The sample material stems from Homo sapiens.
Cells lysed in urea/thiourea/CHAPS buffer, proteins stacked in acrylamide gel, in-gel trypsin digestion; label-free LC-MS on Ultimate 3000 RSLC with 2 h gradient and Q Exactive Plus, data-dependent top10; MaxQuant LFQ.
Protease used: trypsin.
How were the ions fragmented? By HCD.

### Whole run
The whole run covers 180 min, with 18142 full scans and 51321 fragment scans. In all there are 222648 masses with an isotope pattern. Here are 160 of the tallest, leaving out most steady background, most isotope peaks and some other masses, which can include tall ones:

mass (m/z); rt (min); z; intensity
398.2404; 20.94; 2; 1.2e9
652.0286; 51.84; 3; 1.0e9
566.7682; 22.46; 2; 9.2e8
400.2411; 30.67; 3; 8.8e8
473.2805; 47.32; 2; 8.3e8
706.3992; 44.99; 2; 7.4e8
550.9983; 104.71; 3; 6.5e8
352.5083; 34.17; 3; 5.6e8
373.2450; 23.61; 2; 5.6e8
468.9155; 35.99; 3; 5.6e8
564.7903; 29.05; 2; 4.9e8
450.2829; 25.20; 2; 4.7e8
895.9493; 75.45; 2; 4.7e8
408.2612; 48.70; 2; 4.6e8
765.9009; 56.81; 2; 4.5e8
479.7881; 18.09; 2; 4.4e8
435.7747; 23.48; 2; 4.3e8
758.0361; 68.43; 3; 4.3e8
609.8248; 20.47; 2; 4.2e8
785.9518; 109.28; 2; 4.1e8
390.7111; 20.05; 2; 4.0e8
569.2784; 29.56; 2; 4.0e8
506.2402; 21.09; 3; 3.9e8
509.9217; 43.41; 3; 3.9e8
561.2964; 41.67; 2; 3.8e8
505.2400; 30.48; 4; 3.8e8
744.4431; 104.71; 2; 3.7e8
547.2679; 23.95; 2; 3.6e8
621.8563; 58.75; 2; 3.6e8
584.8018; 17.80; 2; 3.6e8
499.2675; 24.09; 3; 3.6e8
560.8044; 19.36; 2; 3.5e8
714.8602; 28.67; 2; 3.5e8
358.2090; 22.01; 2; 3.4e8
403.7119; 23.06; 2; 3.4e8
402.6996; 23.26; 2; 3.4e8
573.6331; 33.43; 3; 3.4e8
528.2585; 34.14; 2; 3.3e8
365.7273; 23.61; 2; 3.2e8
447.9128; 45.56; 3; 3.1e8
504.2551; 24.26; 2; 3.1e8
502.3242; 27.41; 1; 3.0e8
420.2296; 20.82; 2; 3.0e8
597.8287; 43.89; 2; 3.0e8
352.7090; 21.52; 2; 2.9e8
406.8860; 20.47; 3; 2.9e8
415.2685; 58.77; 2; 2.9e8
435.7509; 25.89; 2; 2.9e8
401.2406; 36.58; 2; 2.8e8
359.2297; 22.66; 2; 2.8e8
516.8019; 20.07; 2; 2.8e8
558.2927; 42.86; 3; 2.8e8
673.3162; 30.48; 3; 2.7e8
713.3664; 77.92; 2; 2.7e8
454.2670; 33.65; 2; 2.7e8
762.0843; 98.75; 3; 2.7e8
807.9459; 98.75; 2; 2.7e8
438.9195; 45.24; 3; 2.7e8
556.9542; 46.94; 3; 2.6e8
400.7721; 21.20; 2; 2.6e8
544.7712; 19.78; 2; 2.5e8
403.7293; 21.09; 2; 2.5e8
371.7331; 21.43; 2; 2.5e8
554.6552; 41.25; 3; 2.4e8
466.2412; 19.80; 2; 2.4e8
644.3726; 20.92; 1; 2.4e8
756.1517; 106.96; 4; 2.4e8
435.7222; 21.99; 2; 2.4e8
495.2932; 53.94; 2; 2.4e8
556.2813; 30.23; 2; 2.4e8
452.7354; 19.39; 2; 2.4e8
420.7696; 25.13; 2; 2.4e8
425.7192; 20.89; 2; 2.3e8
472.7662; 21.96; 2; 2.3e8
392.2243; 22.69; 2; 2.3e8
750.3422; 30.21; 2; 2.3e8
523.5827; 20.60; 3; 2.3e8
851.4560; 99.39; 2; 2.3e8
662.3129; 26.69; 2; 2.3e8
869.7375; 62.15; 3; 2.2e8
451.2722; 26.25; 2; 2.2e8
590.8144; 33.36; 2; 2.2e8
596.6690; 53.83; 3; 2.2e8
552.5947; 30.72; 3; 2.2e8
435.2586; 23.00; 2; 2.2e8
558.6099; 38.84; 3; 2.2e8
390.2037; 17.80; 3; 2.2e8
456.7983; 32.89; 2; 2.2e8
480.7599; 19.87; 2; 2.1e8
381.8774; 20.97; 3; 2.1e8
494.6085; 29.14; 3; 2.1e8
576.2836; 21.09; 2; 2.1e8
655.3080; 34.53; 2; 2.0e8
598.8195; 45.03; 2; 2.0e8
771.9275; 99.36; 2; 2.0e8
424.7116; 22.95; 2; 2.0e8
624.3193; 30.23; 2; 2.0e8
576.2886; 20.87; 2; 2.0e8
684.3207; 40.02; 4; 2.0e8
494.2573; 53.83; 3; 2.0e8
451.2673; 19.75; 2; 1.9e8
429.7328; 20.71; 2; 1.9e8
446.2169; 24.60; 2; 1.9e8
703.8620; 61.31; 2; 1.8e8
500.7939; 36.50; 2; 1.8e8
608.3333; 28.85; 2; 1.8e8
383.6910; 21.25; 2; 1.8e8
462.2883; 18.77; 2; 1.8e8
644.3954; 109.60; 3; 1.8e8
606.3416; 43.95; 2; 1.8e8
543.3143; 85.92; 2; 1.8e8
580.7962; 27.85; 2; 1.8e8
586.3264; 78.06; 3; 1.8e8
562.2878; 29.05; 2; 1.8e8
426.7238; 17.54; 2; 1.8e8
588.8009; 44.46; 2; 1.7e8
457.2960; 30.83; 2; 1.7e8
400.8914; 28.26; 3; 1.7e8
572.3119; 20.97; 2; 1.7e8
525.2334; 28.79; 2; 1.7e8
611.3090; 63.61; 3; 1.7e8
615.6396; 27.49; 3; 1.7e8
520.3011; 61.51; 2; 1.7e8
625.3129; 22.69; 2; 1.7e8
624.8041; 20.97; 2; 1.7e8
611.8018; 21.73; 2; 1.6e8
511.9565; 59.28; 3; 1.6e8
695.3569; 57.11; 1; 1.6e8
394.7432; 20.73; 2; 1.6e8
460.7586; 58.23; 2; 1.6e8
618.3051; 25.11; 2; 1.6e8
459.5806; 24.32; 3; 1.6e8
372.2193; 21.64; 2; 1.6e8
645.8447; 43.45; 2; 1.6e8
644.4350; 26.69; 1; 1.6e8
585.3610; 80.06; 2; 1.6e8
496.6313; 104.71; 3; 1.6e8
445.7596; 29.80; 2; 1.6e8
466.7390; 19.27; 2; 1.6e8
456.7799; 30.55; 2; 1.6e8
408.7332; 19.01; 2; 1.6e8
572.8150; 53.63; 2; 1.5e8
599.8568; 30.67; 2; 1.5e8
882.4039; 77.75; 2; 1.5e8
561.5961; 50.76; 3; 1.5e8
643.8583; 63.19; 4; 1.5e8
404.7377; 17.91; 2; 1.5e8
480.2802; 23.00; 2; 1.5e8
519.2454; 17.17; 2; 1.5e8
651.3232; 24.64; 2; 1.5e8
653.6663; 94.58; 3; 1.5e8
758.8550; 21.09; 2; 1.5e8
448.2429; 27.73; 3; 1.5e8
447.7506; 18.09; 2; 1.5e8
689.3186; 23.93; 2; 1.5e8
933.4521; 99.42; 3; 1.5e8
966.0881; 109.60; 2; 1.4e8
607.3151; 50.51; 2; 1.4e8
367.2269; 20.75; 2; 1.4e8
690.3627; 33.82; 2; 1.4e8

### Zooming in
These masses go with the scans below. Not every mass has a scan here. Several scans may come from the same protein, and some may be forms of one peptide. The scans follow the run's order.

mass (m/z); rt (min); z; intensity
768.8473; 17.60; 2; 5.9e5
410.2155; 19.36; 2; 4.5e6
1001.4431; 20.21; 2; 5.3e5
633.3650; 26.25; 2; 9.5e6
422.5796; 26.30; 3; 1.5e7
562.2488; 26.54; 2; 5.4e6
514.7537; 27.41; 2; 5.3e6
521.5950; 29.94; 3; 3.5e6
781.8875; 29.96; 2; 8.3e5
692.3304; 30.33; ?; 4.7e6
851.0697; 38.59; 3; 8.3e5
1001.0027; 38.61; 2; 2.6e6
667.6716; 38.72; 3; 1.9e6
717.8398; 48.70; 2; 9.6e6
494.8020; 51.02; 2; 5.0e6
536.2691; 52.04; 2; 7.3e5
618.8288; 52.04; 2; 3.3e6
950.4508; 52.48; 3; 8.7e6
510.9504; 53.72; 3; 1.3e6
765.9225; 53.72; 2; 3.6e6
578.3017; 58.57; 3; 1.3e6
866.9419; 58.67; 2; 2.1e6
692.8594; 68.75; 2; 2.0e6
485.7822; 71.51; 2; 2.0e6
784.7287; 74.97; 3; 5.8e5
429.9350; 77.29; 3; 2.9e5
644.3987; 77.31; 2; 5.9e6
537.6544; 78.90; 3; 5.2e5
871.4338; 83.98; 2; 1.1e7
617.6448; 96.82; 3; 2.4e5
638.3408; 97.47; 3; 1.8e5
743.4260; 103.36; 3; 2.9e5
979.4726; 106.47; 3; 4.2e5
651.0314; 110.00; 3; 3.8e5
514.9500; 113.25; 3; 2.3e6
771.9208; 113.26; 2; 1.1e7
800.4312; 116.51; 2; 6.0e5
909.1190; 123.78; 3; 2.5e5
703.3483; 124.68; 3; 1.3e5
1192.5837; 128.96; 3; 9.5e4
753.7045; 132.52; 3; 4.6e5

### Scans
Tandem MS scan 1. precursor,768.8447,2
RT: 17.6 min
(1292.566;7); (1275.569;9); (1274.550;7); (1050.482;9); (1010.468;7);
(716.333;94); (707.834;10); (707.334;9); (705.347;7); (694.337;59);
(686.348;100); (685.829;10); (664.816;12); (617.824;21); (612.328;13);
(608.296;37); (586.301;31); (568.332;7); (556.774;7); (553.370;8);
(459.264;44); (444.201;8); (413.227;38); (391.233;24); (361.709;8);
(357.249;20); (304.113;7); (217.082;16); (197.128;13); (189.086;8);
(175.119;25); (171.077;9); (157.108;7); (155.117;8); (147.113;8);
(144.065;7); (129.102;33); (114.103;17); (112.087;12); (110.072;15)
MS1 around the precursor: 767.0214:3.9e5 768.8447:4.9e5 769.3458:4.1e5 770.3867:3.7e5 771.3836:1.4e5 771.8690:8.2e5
Putative peptide: unknown

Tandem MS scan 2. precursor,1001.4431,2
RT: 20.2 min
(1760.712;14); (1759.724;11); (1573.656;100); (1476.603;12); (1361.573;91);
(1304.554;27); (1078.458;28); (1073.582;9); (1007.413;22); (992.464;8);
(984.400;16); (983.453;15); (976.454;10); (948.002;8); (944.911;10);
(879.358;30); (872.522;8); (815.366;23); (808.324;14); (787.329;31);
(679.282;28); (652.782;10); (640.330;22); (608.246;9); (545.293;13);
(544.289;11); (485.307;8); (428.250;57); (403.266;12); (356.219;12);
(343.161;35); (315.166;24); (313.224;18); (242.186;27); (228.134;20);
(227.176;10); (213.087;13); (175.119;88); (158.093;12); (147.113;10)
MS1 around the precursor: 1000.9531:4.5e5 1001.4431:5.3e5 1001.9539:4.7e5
Putative peptide: IKADPDGPEAQAEAC(cam)SGER selected as M+1
Confidence: 90%
Ions assigned: 158.093 (y1-NH3), 175.119 (y1), 213.087 (int DP), 242.186 (b2), 313.224 (b3), 315.166 (int KAD), 428.250 (b4), 608.246 (y5), 640.330 (b6), 652.782 (y12++), 679.282 (y6), 787.329 (y15++), 808.324 (y7), 879.358 (y8), 1007.413 (y9), 1078.458 (y10), 1304.554 (y12), 1361.573 (y13), 1476.603 (y14), 1573.656 (y15), 1759.724 (y17)

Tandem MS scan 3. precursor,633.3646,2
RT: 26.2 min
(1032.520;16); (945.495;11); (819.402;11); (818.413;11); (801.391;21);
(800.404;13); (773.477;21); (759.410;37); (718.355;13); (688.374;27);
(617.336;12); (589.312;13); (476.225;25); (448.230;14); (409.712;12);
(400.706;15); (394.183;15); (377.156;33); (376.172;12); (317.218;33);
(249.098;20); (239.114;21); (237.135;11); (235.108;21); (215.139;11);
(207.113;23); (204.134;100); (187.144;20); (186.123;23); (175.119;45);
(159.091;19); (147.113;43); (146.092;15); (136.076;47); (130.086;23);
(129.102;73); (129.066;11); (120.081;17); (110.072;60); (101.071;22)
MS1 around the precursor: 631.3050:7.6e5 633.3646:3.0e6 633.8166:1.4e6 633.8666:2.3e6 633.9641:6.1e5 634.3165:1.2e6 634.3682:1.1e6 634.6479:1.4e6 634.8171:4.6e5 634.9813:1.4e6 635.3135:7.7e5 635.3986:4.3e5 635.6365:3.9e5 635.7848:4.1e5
Putative peptide: QQHVIETLIGK
Confidence: 99%
Ions assigned: 101.071 (a1), 110.072 (imm H), 129.102 (y1-H2O), 130.086 (y1-NH3), 147.113 (y1), 186.123 (y2-H2O), 187.144 (int TL-CO), 204.134 (y2), 215.139 (int TL), 237.135 (int HV), 239.114 (b2-H2O), 317.218 (y3), 376.172 (b3-H2O), 377.156 (b3-NH3), 394.183 (b3), 409.712 (b7-H2O++), 476.225 (b4-NH3), 589.312 (b5-NH3), 718.355 (b6-NH3), 773.477 (y7), 818.413 (b7-H2O), 819.402 (b7-NH3)
Probable co-eluting peptide: YASWAASQINR [z=2] - 175.119 (y1), 235.108 (b2), 617.336 (y5), 688.374 (y6), 759.410 (y7), 945.495 (y8), 1032.520 (y9)

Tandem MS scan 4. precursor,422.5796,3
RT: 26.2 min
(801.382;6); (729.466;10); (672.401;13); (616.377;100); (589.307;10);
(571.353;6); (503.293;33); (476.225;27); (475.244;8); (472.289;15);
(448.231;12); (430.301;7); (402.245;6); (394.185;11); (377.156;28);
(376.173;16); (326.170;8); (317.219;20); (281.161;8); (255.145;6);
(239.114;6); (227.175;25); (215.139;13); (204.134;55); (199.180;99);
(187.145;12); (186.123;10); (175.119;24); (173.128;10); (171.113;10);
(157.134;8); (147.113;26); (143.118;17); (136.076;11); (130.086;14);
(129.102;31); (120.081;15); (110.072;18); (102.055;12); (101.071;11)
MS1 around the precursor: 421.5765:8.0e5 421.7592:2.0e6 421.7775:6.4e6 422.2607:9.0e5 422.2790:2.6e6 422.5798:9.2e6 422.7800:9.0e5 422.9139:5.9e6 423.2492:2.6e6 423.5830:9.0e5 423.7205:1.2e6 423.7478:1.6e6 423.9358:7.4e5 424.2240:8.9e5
The same neutral mass as scan 3, in a different charge state and at about the same time. The peaks in common include scan 3's b3, y1, y2 and y3.
Putative peptide: QQHVIETLIGK
Confidence: 99%
Ions assigned: 101.071 (a1), 102.055 (imm E), 110.072 (imm H), 129.102 (y1-H2O), 130.086 (y1-NH3), 147.113 (y1), 186.123 (y2-H2O), 204.134 (y2), 239.114 (b2-H2O), 317.219 (y3), 376.173 (b3-H2O), 377.156 (b3-NH3), 394.185 (b3), 430.301 (y4), 475.244 (b4-H2O), 476.225 (b4-NH3), 589.307 (b5-NH3)

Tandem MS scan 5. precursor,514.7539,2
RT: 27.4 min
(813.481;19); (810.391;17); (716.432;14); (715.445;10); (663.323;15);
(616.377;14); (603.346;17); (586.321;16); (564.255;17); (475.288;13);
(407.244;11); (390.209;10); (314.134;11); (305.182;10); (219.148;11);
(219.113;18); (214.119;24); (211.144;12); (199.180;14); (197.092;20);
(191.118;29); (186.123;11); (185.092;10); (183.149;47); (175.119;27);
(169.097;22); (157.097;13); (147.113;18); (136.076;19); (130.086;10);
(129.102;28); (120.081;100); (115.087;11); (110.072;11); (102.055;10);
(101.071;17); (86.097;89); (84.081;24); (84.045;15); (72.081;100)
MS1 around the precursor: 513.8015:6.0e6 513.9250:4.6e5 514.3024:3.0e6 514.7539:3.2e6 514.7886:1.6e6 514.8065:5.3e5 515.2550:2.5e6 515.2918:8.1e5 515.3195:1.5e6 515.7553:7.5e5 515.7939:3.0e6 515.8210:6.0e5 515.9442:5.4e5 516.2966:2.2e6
Putative peptide: AAFLQYC(cam)R
Confidence: 45%
Other candidates: AFALQYC(cam)R (prob. 15%)
Ions assigned for the leading candidate: 84.045 (imm Q-NH3), 86.097 (imm L/I), 101.071 (imm Q), 115.087 (a2), 120.081 (imm F), 136.076 (imm Y), 175.119 (y1)
Probable co-eluting peptide: VNPIQGLASK [z=2] - 147.113 (y1), 214.119 (b2), 305.182 (y3), 475.288 (y5), 603.346 (y6), 716.432 (y7), 813.481 (y8)

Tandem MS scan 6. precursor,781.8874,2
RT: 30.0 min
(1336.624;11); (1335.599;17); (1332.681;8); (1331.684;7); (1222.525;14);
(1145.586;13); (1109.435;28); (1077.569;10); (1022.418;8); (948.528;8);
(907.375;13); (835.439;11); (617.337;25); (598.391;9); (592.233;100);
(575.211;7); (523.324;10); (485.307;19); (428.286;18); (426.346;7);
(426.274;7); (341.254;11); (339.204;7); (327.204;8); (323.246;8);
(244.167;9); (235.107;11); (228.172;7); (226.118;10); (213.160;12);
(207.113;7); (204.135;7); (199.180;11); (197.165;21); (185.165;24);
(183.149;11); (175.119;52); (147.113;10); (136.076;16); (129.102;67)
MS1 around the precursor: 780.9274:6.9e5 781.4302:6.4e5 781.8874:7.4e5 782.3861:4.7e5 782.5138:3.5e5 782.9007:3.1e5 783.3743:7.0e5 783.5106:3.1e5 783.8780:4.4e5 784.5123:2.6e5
Putative peptide: KVLISDSLDPC(cam)C(cam)R
Confidence: 99%
Ions assigned: 175.119 (y1), 185.165 (int VL-CO), 213.160 (int VL), 228.172 (b2), 323.246 (b3-H2O), 341.254 (b3), 575.211 (y4-NH3), 592.233 (y4), 907.375 (y7), 1109.435 (y9), 1222.525 (y10), 1335.599 (y11)

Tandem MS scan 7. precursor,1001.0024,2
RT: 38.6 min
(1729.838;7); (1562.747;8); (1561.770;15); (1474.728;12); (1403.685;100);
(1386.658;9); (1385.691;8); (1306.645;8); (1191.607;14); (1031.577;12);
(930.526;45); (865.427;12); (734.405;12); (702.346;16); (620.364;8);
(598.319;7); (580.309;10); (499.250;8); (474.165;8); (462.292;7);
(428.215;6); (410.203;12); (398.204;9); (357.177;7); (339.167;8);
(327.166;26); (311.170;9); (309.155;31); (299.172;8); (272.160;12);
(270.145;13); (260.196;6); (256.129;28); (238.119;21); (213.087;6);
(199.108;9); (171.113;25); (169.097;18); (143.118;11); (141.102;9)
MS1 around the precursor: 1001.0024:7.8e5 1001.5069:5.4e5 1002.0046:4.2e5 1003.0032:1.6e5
Putative peptide: AVTPASAPDC(cam)TPVNSATTLK
Confidence: 99%
Ions assigned: 141.102 (int PA-CO), 143.118 (a2), 169.097 (int PA), 171.113 (b2), 199.108 (int TP), 213.087 (int PD), 238.119 (int PAS-H2O), 256.129 (int PAS), 260.196 (y2), 270.145 (int TPA), 272.160 (b3), 311.170 (int PVN), 327.166 (int PASA), 357.177 (int TPAS), 398.204 (int PVNS), 462.292 (y4), 474.165 (int PDC(cam)T), 580.309 (b7-H2O), 598.319 (b7), 620.364 (y6), 702.346 (y13++), 734.405 (y7), 865.427 (y17++), 930.526 (y9), 1031.577 (y10), 1191.607 (y11), 1306.645 (y12), 1385.691 (y13-H2O), 1386.658 (y13-NH3), 1403.685 (y13), 1474.728 (y14), 1561.770 (y15), 1729.838 (y17)

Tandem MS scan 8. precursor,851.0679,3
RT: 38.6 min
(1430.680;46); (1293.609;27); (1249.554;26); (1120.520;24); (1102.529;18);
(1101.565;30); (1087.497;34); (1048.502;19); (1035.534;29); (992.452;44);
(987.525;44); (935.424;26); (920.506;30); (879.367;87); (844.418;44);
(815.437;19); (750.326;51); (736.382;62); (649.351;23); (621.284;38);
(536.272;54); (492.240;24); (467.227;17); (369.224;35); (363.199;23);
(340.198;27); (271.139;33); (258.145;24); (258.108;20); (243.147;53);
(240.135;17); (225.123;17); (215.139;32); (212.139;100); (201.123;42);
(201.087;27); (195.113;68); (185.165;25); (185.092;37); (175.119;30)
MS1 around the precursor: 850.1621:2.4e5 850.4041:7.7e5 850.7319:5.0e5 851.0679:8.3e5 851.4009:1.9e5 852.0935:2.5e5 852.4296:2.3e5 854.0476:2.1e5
Putative peptide: TVGFGTNNSEHITYLEHNPYEK selected as M+1
Confidence: 50%
Other candidates: TVGFGTN(deam)NSEHITYLEHNPYEK (prob. 5%)
Ions assigned for the leading candidate: 201.123 (b2), 240.135 (b3-H2O), 258.145 (b3), 536.272 (y4), 1293.609 (y10)

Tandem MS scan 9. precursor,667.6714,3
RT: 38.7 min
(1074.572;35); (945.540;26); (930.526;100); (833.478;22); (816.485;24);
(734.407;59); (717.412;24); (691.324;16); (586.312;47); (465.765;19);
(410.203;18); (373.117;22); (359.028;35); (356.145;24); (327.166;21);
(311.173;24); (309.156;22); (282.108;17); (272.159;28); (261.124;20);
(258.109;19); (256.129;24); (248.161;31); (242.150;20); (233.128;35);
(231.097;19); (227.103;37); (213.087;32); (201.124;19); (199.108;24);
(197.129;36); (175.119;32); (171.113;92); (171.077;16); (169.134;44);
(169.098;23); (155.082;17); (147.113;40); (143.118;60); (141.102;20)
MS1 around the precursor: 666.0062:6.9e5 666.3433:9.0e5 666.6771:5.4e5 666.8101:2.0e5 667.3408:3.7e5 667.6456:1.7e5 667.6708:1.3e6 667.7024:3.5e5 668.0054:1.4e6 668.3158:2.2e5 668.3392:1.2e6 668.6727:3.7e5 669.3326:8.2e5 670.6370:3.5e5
The same neutral mass as scan 7, at another charge and at about the same time. Recurring here: that scan's b2, b3, y7 and y9.
Putative peptide: AVTPASAPDC(cam)TPVNSATTLK
Confidence: 90%
Ions assigned: 143.118 (a2), 147.113 (y1), 171.113 (b2), 256.129 (int PAS), 272.159 (b3), 311.173 (int PVN), 327.166 (int PASA), 373.117 (int PDC(cam)), 465.765 (y9++), 734.407 (y7), 833.478 (y8), 930.526 (y9)

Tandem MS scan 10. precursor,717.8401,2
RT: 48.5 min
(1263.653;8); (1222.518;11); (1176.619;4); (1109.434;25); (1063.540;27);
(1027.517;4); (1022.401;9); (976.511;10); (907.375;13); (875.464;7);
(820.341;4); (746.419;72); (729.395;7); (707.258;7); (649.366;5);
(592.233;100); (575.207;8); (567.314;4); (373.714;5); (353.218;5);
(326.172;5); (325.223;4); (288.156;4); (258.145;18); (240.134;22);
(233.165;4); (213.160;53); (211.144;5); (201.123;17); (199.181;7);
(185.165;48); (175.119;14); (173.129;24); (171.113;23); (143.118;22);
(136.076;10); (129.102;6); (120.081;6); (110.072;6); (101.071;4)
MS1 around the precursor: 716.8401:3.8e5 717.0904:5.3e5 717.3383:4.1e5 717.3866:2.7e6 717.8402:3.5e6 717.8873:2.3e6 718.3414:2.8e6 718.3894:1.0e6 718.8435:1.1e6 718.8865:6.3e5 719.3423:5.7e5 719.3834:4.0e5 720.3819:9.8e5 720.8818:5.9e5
Compared with scan 6, this peptide measures about 128.09 Da lighter. Recurring here: that scan's y1, y4, y7, y9 and y10. Shifted by that mass: that scan's b3 to 213.160 (b2 here).
Putative peptide: VLISDSLDPC(cam)C(cam)R
Confidence: 99%
Ions assigned: 173.129 (int IS-CO), 175.119 (y1), 185.165 (a2), 201.123 (int IS), 213.160 (b2), 326.172 (int LDP), 575.207 (y4-NH3), 592.233 (y4), 707.258 (y5), 820.341 (y6), 907.375 (y7), 1022.401 (y8), 1109.434 (y9), 1222.518 (y10)
Probable co-eluting peptide: AVSISTEPPTYLR [z=2] - 171.113 (b2), 258.145 (b3), 649.366 (y5), 746.419 (y6), 875.464 (y7), 976.511 (y8), 1063.540 (y9), 1176.619 (y10), 1263.653 (y11)

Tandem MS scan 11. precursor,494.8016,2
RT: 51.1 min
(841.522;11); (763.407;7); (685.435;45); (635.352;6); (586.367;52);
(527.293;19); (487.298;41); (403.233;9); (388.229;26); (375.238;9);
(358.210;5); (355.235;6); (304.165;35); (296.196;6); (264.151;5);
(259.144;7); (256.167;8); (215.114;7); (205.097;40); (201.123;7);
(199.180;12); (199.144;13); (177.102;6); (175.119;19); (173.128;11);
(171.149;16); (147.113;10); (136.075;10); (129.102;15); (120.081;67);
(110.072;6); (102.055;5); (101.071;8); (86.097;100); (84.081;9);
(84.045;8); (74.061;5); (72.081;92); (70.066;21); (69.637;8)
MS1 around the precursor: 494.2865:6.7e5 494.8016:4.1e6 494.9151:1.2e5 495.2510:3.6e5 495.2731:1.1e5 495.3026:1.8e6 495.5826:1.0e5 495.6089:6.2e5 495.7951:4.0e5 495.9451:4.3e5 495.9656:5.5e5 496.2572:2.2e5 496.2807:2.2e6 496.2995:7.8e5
Putative peptide: FGVVVVGVGR
Confidence: 99%
Ions assigned: 72.081 (imm V), 120.081 (imm F), 171.149 (int VV-CO), 175.119 (y1), 177.102 (a2), 199.144 (int VV), 205.097 (b2), 215.114 (y2-NH3), 256.167 (int GVV), 304.165 (b3), 355.235 (int GVVV), 375.238 (a4), 388.229 (y4), 403.233 (b4), 487.298 (y5), 586.367 (y6), 685.435 (y7), 841.522 (y9)

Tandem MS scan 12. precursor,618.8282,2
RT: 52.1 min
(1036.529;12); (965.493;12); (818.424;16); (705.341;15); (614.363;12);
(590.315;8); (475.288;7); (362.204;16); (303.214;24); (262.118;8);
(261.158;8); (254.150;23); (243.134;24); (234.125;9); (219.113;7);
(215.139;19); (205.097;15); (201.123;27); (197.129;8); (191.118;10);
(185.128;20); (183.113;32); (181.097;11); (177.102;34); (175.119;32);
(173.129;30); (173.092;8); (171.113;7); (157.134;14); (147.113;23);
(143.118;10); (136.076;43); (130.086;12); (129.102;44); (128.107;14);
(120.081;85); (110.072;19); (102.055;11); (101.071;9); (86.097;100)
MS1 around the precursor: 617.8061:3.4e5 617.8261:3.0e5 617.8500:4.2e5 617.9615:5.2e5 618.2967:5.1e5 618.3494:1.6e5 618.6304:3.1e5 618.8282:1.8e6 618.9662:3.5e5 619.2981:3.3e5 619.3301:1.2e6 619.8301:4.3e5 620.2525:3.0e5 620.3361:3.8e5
Putative peptide: VTAFLDDLSQK
Confidence: 99%
Ions assigned: 86.097 (imm L/I), 101.071 (imm Q), 120.081 (imm F), 129.102 (y1-H2O), 130.086 (y1-NH3), 147.113 (y1), 173.092 (int TA), 173.129 (a2), 183.113 (b2-H2O), 191.118 (int AF-CO), 201.123 (b2), 219.113 (int AF), 254.150 (b3-H2O), 261.158 (int FL), 362.204 (y3), 475.288 (y4), 590.315 (y5), 705.341 (y6), 818.424 (y7), 965.493 (y8), 1036.529 (y9)

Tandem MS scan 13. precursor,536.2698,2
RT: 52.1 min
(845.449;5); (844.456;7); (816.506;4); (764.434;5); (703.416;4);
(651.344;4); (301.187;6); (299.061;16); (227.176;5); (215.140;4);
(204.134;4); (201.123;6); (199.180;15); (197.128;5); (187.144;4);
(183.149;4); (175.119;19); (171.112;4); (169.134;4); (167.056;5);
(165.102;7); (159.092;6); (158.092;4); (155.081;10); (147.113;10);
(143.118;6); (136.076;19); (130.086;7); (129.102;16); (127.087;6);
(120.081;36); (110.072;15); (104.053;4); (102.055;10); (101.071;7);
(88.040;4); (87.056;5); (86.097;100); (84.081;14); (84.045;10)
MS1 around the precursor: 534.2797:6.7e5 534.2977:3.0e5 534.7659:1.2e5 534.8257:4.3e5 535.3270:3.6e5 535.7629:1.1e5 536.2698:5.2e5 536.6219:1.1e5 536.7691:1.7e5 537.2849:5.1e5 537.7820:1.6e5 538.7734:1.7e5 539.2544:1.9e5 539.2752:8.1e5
Putative peptide: FC(cam)LYLAER
Confidence: 90%
Ions assigned: 84.045 (imm E-H2O), 86.097 (imm L/I), 102.055 (imm E), 120.081 (imm F), 136.076 (imm Y), 158.092 (y1-NH3), 175.119 (y1), 651.344 (y5), 764.434 (y6)

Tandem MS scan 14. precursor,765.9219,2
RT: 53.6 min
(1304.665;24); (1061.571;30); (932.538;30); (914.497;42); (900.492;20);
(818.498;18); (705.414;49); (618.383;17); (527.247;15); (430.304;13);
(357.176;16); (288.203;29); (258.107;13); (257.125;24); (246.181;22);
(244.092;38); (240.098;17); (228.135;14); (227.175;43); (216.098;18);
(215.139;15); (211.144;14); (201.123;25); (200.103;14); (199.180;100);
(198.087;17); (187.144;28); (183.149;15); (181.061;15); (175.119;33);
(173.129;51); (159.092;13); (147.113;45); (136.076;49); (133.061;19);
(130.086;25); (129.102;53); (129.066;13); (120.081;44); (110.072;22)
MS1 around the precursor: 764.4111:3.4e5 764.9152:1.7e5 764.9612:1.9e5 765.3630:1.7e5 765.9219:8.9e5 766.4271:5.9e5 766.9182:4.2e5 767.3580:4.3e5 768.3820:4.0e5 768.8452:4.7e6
Putative peptide: ILDQENLSSTALVK
Confidence: 99%
Ions assigned: 129.102 (y1-H2O), 130.086 (y1-NH3), 147.113 (y1), 199.180 (a2), 227.175 (b2), 246.181 (y2), 357.176 (int LDQ), 430.304 (y4), 618.383 (y6), 705.414 (y7), 818.498 (y8), 932.538 (y9), 1304.665 (y12)

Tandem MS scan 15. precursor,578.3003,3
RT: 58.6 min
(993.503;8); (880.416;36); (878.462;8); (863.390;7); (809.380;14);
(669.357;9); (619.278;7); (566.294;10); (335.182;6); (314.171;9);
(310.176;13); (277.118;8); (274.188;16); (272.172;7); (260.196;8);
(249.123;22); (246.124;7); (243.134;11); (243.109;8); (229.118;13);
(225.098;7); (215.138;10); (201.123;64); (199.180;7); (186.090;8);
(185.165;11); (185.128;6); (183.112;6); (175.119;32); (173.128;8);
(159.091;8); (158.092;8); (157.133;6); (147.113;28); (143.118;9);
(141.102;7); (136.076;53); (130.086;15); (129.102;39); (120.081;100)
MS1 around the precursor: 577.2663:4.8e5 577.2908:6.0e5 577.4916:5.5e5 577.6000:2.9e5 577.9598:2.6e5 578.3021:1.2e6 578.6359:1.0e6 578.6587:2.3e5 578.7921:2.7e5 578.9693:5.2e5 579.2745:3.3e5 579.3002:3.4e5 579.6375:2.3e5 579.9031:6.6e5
Putative peptide: IEAINQAIANEYEVR
Confidence: 99%
Ions assigned: 136.076 (imm Y), 158.092 (y1-NH3), 175.119 (y1), 215.138 (a2), 243.134 (b2), 274.188 (y2), 314.171 (b3), 566.294 (y4), 669.357 (b6), 809.380 (y6), 863.390 (y7-NH3), 880.416 (y7), 993.503 (y8)

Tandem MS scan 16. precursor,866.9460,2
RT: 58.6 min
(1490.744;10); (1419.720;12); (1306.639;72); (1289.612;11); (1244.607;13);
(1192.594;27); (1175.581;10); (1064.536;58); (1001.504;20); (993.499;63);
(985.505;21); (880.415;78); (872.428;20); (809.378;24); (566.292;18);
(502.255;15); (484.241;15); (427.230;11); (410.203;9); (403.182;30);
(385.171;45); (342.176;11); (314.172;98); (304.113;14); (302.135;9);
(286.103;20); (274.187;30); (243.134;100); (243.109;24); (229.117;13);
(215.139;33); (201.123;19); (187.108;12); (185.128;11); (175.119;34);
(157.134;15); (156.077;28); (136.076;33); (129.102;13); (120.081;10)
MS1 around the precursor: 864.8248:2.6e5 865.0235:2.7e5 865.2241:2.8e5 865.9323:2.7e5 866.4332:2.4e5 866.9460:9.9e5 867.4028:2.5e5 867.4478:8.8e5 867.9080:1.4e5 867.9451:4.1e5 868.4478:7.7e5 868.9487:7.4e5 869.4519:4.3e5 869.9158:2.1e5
The same neutral mass as scan 15, at another charge and at about the same time. Recurring here: scan 15's b2, b3, y1, y2, y4, y6, y7 and y8.
Putative peptide: IEAINQAIANEYEVR
Confidence: 99%
Ions assigned: 136.076 (imm Y), 157.134 (int AI-CO), 175.119 (y1), 185.128 (int AI), 201.123 (int EV-CO), 215.139 (a2), 229.117 (int EV), 243.109 (int NQ), 243.134 (b2), 274.187 (y2), 314.172 (b3), 427.230 (int AINQ), 566.292 (y4), 809.378 (y6), 880.415 (y7), 993.499 (y8), 1064.536 (y9), 1192.594 (y10), 1289.612 (y11-NH3), 1306.639 (y11), 1419.720 (y12)

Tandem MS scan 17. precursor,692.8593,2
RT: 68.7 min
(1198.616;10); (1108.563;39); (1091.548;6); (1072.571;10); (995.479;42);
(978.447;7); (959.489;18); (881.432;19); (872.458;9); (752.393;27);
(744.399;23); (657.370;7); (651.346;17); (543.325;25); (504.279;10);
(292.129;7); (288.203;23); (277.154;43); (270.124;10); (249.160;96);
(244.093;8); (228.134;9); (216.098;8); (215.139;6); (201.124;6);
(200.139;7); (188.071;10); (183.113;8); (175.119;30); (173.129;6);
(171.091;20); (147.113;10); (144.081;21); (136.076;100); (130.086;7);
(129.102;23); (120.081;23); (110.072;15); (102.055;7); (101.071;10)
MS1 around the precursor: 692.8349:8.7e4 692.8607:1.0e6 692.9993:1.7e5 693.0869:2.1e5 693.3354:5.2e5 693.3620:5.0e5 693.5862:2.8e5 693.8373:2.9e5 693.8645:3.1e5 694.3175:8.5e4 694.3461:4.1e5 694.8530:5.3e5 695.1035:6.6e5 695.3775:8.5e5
Putative peptide: LYLNETFSELR
Confidence: 99%
Ions assigned: 102.055 (imm E), 120.081 (imm F), 136.076 (imm Y), 175.119 (y1), 200.139 (int LN-CO), 216.098 (int NE-CO), 228.134 (int LN), 244.093 (int NE), 249.160 (a2), 277.154 (b2), 288.203 (y2), 504.279 (b4), 651.346 (y5), 752.393 (y6), 881.432 (b7), 978.447 (y8-NH3), 995.479 (y8), 1108.563 (y9)

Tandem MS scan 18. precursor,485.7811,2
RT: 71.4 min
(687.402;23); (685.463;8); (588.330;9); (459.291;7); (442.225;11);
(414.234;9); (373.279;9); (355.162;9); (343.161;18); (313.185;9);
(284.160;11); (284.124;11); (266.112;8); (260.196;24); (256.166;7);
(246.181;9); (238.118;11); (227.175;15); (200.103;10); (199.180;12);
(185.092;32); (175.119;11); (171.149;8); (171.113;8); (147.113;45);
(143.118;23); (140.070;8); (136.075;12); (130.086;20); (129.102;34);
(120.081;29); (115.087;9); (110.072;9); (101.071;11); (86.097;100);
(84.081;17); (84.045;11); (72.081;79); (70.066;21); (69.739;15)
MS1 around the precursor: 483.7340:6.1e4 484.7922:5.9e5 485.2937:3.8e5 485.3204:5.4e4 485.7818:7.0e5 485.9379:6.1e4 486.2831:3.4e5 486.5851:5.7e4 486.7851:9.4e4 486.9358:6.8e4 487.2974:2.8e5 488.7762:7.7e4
Putative peptide: (ac)-AAVVENVVK
Confidence: 99%
Ions assigned: 72.081 (imm V), 84.045 (imm E-H2O), 84.081 (imm K-NH3), 129.102 (y1-H2O), 130.086 (y1-NH3), 147.113 (y1), 185.092 (b2), 246.181 (y2), 256.166 (a3), 284.160 (b3), 313.185 (int NVV), 343.161 (int VEN), 442.225 (int VVEN), 459.291 (y4), 588.330 (y5), 687.402 (y6)

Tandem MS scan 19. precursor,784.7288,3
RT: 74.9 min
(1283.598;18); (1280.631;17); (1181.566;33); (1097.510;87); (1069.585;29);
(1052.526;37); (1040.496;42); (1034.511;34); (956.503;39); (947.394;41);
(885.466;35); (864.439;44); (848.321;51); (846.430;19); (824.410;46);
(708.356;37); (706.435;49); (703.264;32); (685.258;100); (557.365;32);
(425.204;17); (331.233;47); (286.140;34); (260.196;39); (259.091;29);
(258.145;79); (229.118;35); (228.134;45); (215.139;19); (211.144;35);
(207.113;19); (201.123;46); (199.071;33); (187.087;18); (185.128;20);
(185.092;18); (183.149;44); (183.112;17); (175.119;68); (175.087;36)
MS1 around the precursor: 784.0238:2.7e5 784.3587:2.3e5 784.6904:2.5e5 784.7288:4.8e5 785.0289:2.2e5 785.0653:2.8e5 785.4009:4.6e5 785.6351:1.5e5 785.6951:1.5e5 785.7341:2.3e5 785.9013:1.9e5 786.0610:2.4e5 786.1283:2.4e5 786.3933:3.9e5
Putative peptide: ALKENITDAIWGSESNYEAIK
Confidence: 90%
Ions assigned: 185.128 (b2), 260.196 (y2), 331.233 (y3), 824.410 (y7), 885.466 (b8), 956.503 (b9), 1040.496 (y9), 1069.585 (b10), 1097.510 (y10), 1283.598 (y11)

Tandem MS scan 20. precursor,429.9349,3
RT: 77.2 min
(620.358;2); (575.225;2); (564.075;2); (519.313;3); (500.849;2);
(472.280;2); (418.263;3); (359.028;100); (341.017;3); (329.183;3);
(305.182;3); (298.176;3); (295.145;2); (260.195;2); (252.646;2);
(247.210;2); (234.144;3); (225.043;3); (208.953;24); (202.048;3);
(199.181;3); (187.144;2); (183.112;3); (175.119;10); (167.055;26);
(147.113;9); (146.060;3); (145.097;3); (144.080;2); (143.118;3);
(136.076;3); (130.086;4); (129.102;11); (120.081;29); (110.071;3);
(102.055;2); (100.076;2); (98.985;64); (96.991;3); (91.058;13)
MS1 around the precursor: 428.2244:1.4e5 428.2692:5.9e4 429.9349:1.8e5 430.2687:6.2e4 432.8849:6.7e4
Putative peptide: ATVGILITTIASK
Confidence: 90%
Ions assigned: 129.102 (y1-H2O), 130.086 (y1-NH3), 145.097 (a2), 147.113 (y1), 234.144 (y2), 305.182 (y3), 329.183 (b4), 418.263 (y4), 519.313 (y5), 620.358 (y6)

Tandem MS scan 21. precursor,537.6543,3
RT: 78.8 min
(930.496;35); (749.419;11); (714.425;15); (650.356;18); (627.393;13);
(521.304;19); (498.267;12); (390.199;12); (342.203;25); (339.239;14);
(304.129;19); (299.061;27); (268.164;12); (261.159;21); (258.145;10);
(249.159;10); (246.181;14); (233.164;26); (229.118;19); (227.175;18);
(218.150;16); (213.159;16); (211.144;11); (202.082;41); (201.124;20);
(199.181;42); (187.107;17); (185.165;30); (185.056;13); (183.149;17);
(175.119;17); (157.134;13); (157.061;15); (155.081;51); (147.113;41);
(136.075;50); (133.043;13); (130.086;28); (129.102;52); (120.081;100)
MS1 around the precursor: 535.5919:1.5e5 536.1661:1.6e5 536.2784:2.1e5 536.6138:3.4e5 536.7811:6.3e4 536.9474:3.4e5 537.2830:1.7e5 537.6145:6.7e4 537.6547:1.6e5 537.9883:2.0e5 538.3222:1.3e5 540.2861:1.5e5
Putative peptide: IILDLISESPIK(cam)GR
Confidence: 35%
Ions assigned: 175.119 (y1), 199.181 (a2), 227.175 (b2), 627.393 (y5), 714.425 (y6), 930.496 (y8)

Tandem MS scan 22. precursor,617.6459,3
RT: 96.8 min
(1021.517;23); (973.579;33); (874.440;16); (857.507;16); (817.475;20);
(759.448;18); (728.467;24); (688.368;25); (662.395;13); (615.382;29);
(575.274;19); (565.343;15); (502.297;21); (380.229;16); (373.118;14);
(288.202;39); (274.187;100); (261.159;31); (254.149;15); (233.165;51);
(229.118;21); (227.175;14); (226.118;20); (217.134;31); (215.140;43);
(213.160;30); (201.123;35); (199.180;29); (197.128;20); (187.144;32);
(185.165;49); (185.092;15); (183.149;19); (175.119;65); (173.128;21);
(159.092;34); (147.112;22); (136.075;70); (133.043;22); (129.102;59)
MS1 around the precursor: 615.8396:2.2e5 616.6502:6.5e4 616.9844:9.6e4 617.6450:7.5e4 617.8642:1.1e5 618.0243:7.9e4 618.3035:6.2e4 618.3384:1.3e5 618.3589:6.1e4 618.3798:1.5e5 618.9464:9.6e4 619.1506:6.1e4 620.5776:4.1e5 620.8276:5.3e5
Putative peptide: DLYPDSDWVPPPPPVR selected as M+1
Confidence: 85%
Ions assigned: 136.075 (imm Y), 159.092 (imm W), 175.119 (y1), 201.123 (a2), 229.118 (b2), 274.187 (y2), 380.229 (y7++), 565.343 (y5), 662.395 (y6), 759.448 (y7)

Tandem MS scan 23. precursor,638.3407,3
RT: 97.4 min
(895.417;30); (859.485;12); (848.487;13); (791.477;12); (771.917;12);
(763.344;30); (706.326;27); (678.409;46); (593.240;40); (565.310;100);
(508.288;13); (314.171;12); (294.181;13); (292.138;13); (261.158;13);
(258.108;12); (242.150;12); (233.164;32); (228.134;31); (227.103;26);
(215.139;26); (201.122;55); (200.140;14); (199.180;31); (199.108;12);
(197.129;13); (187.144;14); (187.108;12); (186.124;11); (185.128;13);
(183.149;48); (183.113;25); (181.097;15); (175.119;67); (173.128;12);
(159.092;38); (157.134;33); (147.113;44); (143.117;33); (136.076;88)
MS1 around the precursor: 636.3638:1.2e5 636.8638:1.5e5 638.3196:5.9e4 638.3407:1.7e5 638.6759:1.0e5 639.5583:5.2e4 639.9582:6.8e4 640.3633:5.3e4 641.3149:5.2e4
Putative peptide: (cam)-NPHPSSAFLNLIGFVSR
Confidence: 25%
Other candidates: NPH(cam)PSSAFLNLIGFVSR (prob. 10%)
Ions assigned for the leading candidate: 175.119 (y1), 508.288 (y4), 565.310 (y5), 791.477 (y7)

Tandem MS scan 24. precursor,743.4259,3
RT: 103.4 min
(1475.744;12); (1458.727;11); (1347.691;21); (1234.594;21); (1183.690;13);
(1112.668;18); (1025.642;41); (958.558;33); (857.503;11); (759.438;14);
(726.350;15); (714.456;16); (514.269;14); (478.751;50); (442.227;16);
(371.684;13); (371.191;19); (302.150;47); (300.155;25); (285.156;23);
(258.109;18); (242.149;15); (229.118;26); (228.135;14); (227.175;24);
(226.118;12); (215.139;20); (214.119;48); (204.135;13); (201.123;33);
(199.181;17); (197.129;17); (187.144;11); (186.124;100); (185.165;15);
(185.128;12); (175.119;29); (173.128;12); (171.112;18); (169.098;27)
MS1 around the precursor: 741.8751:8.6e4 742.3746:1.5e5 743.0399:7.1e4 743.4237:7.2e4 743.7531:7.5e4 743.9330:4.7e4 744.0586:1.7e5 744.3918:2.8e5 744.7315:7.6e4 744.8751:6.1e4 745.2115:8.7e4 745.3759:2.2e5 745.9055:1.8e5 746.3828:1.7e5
Putative peptide: HDHAVSLLTAASPTIALLLER
Confidence: 90%
Ions assigned: 175.119 (y1), 371.684 (b7-H2O++), 478.751 (b9-H2O++), 514.269 (b10-H2O++), 714.456 (y6), 1025.642 (y9), 1112.668 (y10), 1183.690 (y11)

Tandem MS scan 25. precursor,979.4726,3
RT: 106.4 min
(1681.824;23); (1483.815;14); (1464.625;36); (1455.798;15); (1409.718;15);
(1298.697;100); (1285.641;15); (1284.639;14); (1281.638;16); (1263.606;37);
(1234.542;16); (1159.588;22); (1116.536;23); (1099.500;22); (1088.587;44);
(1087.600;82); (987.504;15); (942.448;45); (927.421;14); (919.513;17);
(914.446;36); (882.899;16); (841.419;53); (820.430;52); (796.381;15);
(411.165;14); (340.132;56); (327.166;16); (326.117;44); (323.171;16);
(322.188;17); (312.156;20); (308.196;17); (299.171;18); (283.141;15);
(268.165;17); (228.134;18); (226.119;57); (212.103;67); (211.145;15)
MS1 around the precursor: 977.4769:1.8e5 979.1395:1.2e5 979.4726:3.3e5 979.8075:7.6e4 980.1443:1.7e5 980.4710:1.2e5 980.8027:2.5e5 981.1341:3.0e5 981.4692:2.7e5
Putative peptide: EVTLAVENELQGSVTEYEFSQEEFR selected as M+3
Confidence: 55%
Other candidates: EVTLAVEN(deam)ELQGSVTEYEFSQEEFR selected as M+2 (prob. 5%)
Ions assigned for the leading candidate: 226.119 (y3++), 312.156 (b3-H2O), 322.188 (y2), 1234.542 (y9), 1464.625 (y11), 1681.824 (b16-H2O)

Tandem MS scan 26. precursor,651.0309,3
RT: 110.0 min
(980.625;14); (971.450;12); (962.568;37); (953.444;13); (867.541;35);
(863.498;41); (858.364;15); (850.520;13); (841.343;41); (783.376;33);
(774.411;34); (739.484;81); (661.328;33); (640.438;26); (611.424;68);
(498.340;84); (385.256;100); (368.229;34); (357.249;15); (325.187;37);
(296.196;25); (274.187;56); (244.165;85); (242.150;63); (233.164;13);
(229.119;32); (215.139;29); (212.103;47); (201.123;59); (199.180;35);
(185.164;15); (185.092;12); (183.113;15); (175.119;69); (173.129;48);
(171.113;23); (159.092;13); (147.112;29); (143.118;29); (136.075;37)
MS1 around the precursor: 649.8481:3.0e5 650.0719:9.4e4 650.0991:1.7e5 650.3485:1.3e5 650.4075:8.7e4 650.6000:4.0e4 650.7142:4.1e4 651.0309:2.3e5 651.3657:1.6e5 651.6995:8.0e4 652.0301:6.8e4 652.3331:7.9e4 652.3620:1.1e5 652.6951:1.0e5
Putative peptide: C(cam)KEEN(-nh3)TIILQQLLPLR
Confidence: 65%
Ions assigned: 175.119 (y1), 368.229 (y3-NH3), 385.256 (y3), 498.340 (y4), 611.424 (y5), 739.484 (y6), 841.343 (b7-NH3), 850.520 (y7-NH3), 858.364 (b7), 867.541 (y7), 953.444 (b8-H2O), 971.450 (b8), 980.625 (y8)

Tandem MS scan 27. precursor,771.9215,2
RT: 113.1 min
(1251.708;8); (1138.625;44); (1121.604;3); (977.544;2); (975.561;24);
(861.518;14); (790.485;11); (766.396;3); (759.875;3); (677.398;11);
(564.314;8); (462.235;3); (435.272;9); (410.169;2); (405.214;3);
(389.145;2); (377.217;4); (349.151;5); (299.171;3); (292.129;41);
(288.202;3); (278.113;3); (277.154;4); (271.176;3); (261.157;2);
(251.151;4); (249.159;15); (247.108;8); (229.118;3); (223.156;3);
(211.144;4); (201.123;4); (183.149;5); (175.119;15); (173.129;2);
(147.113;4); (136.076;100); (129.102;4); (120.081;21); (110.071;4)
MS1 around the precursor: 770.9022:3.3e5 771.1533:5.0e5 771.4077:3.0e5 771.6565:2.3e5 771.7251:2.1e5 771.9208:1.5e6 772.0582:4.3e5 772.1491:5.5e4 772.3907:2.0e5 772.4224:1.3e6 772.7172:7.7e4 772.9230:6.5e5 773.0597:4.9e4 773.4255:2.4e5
Putative peptide: GAYIYNALIEFIR
Confidence: 99%
Ions assigned: 120.081 (imm F), 136.076 (imm Y), 175.119 (y1), 249.159 (int YI-CO), 261.157 (int FI), 271.176 (y2-NH3), 277.154 (int YI), 278.113 (int YN), 288.202 (y2), 292.129 (b3), 299.171 (int NAL), 349.151 (int YNA), 377.217 (a4), 405.214 (b4), 435.272 (y3), 462.235 (int IYNA), 564.314 (y4), 677.398 (y5), 790.485 (y6), 861.518 (y7), 975.561 (y8), 1121.604 (y9-NH3), 1138.625 (y9), 1251.708 (y10)

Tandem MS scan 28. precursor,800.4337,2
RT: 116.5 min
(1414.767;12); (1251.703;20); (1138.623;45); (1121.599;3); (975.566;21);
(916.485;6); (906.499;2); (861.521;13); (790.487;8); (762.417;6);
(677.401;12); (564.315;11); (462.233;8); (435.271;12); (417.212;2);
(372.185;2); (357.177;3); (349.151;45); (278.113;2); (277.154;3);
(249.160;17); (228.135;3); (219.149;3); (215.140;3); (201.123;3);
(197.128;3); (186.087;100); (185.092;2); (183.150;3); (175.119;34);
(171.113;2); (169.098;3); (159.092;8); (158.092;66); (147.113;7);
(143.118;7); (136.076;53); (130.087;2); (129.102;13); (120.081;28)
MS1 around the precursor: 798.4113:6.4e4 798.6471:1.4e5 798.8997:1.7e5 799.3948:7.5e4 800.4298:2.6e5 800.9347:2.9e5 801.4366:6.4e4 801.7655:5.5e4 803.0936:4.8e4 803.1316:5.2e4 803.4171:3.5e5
Against scan 27, this peptide measures about 57.02 Da heavier. Recurring here: that scan's y3, y4, y5, y6, y7, y8, y9 and y10. Moved by the same mass: that scan's b3 to 349.151, b4 to 462.233.
Putative peptide: (cam)-GAYIYNALIEFIR
Confidence: 70%
Ions assigned: 120.081 (imm F), 136.076 (imm Y), 158.092 (a2), 175.119 (y1), 186.087 (b2), 249.160 (int YI-CO), 277.154 (int YI), 278.113 (int YN), 349.151 (b3), 435.271 (y3), 462.233 (b4), 564.315 (y4), 677.401 (y5), 790.487 (y6), 861.521 (y7), 975.566 (y8), 1121.599 (y9-NH3), 1138.623 (y9), 1251.703 (y10), 1414.767 (y11)

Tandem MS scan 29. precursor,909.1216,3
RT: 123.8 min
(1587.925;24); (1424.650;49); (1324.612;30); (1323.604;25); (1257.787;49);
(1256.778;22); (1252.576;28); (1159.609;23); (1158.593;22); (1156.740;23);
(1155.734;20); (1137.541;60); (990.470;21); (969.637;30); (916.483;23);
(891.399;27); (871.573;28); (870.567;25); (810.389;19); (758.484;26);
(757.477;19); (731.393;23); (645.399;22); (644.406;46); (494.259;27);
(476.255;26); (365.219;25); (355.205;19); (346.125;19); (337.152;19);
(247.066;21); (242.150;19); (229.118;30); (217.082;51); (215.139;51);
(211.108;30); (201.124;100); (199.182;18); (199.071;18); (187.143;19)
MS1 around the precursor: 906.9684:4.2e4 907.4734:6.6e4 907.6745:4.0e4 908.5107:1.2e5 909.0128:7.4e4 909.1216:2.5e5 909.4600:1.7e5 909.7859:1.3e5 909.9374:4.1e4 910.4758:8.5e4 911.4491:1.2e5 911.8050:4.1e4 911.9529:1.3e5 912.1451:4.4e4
Putative peptide: SEELVAEAHNLC(cam)TLLENAIQDTVR
Confidence: 60%
Ions assigned: 199.071 (b2-H2O), 217.082 (b2), 346.125 (b3), 731.393 (y6), 916.483 (y8), 1158.593 (y10)
Probable co-eluting peptide: EVGDGTTSVVIIAAELLK [z=2] - 229.118 (b2), 757.477 (y7), 870.567 (y8), 969.637 (y9), 1155.734 (y11), 1256.778 (y12)

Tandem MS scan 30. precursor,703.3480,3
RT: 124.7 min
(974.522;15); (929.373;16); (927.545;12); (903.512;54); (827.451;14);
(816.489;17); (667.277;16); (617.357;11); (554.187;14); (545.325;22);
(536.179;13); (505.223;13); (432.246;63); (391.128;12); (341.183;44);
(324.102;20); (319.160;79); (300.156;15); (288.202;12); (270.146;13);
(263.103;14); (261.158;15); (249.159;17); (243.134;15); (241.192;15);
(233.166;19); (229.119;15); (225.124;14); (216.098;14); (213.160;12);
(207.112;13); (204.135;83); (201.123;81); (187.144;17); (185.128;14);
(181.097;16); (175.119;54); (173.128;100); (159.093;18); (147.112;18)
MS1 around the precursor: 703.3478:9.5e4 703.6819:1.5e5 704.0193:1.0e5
Putative peptide: YC(cam)TEIFDYLSLSAIIDGK
Confidence: 99%
Ions assigned: 147.112 (y1), 204.135 (y2), 319.160 (y3), 324.102 (b2), 391.128 (int C(cam)TE), 432.246 (y4), 536.179 (b4-H2O), 545.325 (y5), 554.187 (b4), 667.277 (b5), 816.489 (y8), 903.512 (y9), 929.373 (b7)

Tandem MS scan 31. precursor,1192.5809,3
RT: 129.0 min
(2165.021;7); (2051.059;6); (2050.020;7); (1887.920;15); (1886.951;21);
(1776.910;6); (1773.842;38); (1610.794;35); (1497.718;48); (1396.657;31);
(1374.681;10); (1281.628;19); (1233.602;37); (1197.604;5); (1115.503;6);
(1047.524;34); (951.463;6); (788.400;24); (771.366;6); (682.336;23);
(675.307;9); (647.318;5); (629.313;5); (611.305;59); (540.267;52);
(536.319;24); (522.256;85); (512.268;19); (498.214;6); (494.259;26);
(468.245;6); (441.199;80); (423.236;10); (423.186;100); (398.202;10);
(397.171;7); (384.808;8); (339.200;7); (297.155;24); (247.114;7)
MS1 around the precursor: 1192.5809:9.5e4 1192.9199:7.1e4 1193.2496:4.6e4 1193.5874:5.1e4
Putative peptide: QIDTVAAEWPAQTN(deam)YLYLTYWGTTHDLTFR
Confidence: 40%
Other candidates: Q(deam)IDTVAAEWPAQTNYLYLTYWGTTHDLTFR (prob. 30%); QIDTVAAEWPAQ(deam)TNYLYLTYWGTTHDLTFR (prob. 10%)
Ions assigned for the leading candidate: 297.155 (int PAQ), 398.202 (int PAQT), 423.236 (y3), 441.199 (b4-NH3), 536.319 (y4), 540.267 (b5-NH3), 611.305 (b6-NH3), 682.336 (b7-NH3), 771.366 (y6-NH3), 788.400 (y6), 1047.524 (y9), 1233.602 (y10), 1281.628 (y21++), 1374.681 (y22++), 1396.657 (y11), 1497.718 (y12), 1610.794 (y13), 1773.842 (y14), 1886.951 (y15), 2050.020 (y16), 2165.021 (y17)

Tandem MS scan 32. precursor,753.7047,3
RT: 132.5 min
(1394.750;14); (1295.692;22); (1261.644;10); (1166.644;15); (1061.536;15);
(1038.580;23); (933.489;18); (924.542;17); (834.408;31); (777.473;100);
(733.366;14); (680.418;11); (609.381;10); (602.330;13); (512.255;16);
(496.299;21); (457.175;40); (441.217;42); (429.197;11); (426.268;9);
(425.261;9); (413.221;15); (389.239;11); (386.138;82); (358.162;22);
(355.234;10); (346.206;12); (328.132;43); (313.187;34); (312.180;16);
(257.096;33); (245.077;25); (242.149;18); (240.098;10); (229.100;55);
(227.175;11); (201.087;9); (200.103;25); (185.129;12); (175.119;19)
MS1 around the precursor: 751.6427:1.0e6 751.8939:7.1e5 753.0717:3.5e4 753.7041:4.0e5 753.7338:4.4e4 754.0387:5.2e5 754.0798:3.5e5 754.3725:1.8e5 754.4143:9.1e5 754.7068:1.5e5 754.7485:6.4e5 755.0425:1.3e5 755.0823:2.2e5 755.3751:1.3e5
Putative peptide: C(pyrocam)IEALDELASLQVTMQQAQK
Confidence: 75%
Ions assigned: 229.100 (a2), 257.096 (b2), 346.206 (y3), 358.162 (int LDE), 386.138 (b3), 429.197 (int EALD), 457.175 (b4), 602.330 (y5), 733.366 (y6), 834.408 (y7), 933.489 (y8), 1061.536 (y9), 1261.644 (y11)

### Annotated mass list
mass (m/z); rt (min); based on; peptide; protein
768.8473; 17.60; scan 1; no label; -
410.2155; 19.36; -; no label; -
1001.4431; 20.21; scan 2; IKADPDGPEAQAEAC(cam)SGER selected as M+1; NHP2
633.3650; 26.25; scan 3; QQHVIETLIGK; CCT5
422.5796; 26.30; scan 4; QQHVIETLIGK; CCT5
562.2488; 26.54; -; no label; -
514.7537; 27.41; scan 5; AAFLQYC(cam)R (only a guess); NUP133, if the peptide is right
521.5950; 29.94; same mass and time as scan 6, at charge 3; KVLISDSLDPC(cam)C(cam)R; PHGDH
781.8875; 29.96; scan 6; KVLISDSLDPC(cam)C(cam)R; PHGDH
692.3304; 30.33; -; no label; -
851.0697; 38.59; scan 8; TVGFGTNNSEHITYLEHNPYEK selected as M+1 (only a guess); CDC5L, if the peptide is right
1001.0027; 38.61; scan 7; AVTPASAPDC(cam)TPVNSATTLK; AFAP1L2
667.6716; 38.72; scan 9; AVTPASAPDC(cam)TPVNSATTLK; AFAP1L2
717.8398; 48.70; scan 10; VLISDSLDPC(cam)C(cam)R; PHGDH
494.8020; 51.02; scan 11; FGVVVVGVGR; BLVRA
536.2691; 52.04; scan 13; FC(cam)LYLAER; KNTC1
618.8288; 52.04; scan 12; VTAFLDDLSQK; NLN
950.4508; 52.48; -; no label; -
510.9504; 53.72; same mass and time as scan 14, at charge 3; ILDQENLSSTALVK; AFAP1L2
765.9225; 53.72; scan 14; ILDQENLSSTALVK; AFAP1L2
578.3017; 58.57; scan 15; IEAINQAIANEYEVR; FAM98A
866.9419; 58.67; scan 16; IEAINQAIANEYEVR; FAM98A
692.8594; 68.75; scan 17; LYLNETFSELR; CAD
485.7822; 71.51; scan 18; (ac)-AAVVENVVK; DPF2
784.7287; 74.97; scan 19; ALKENITDAIWGSESNYEAIK; NUP133
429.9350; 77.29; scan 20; ATVGILITTIASK; TNPO1
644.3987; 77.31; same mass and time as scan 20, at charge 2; ATVGILITTIASK; TNPO1
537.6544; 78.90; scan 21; IILDLISESPIK(cam)GR (only a guess); HNRNPK, if the peptide is right
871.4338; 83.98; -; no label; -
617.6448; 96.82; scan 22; DLYPDSDWVPPPPPVR selected as M+1; RBM15
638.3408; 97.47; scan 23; (cam)-NPHPSSAFLNLIGFVSR (only a guess); BLVRA, if the peptide is right
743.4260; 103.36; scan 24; HDHAVSLLTAASPTIALLLER; SCRIB
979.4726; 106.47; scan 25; EVTLAVENELQGSVTEYEFSQEEFR selected as M+3 (uncertain); NUP160, if the peptide is right
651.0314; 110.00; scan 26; C(cam)KEEN(-nh3)TIILQQLLPLR (uncertain); NLN, if the peptide is right
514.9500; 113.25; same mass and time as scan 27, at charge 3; GAYIYNALIEFIR; TARS1
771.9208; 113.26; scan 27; GAYIYNALIEFIR; TARS1
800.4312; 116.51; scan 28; (cam)-GAYIYNALIEFIR (uncertain); TARS1, if the peptide is right
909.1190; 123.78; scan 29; SEELVAEAHNLC(cam)TLLENAIQDTVR (uncertain); IKBKB, if the peptide is right
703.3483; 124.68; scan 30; YC(cam)TEIFDYLSLSAIIDGK; PPP4C
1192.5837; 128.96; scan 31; QIDTVAAEWPAQTN(deam)YLYLTYWGTTHDLTFR (only a guess); CAD, if the peptide is right
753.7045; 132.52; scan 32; C(pyrocam)IEALDELASLQVTMQQAQK (uncertain); PSIP1, if the peptide is right

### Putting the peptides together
- Scans 6 and 10: 2 peptides of D-3-phosphoglycerate dehydrogenase (PHGDH, O43175). These scans cover residues 8-20 of its 533 residues.
- Scans 7, 9 and 14: 2 peptides of Actin filament-associated protein 1-like 2 (AFAP1L2, Q8N4X5). These scans cover residues 20-33 and 772-791 of its 818 residues.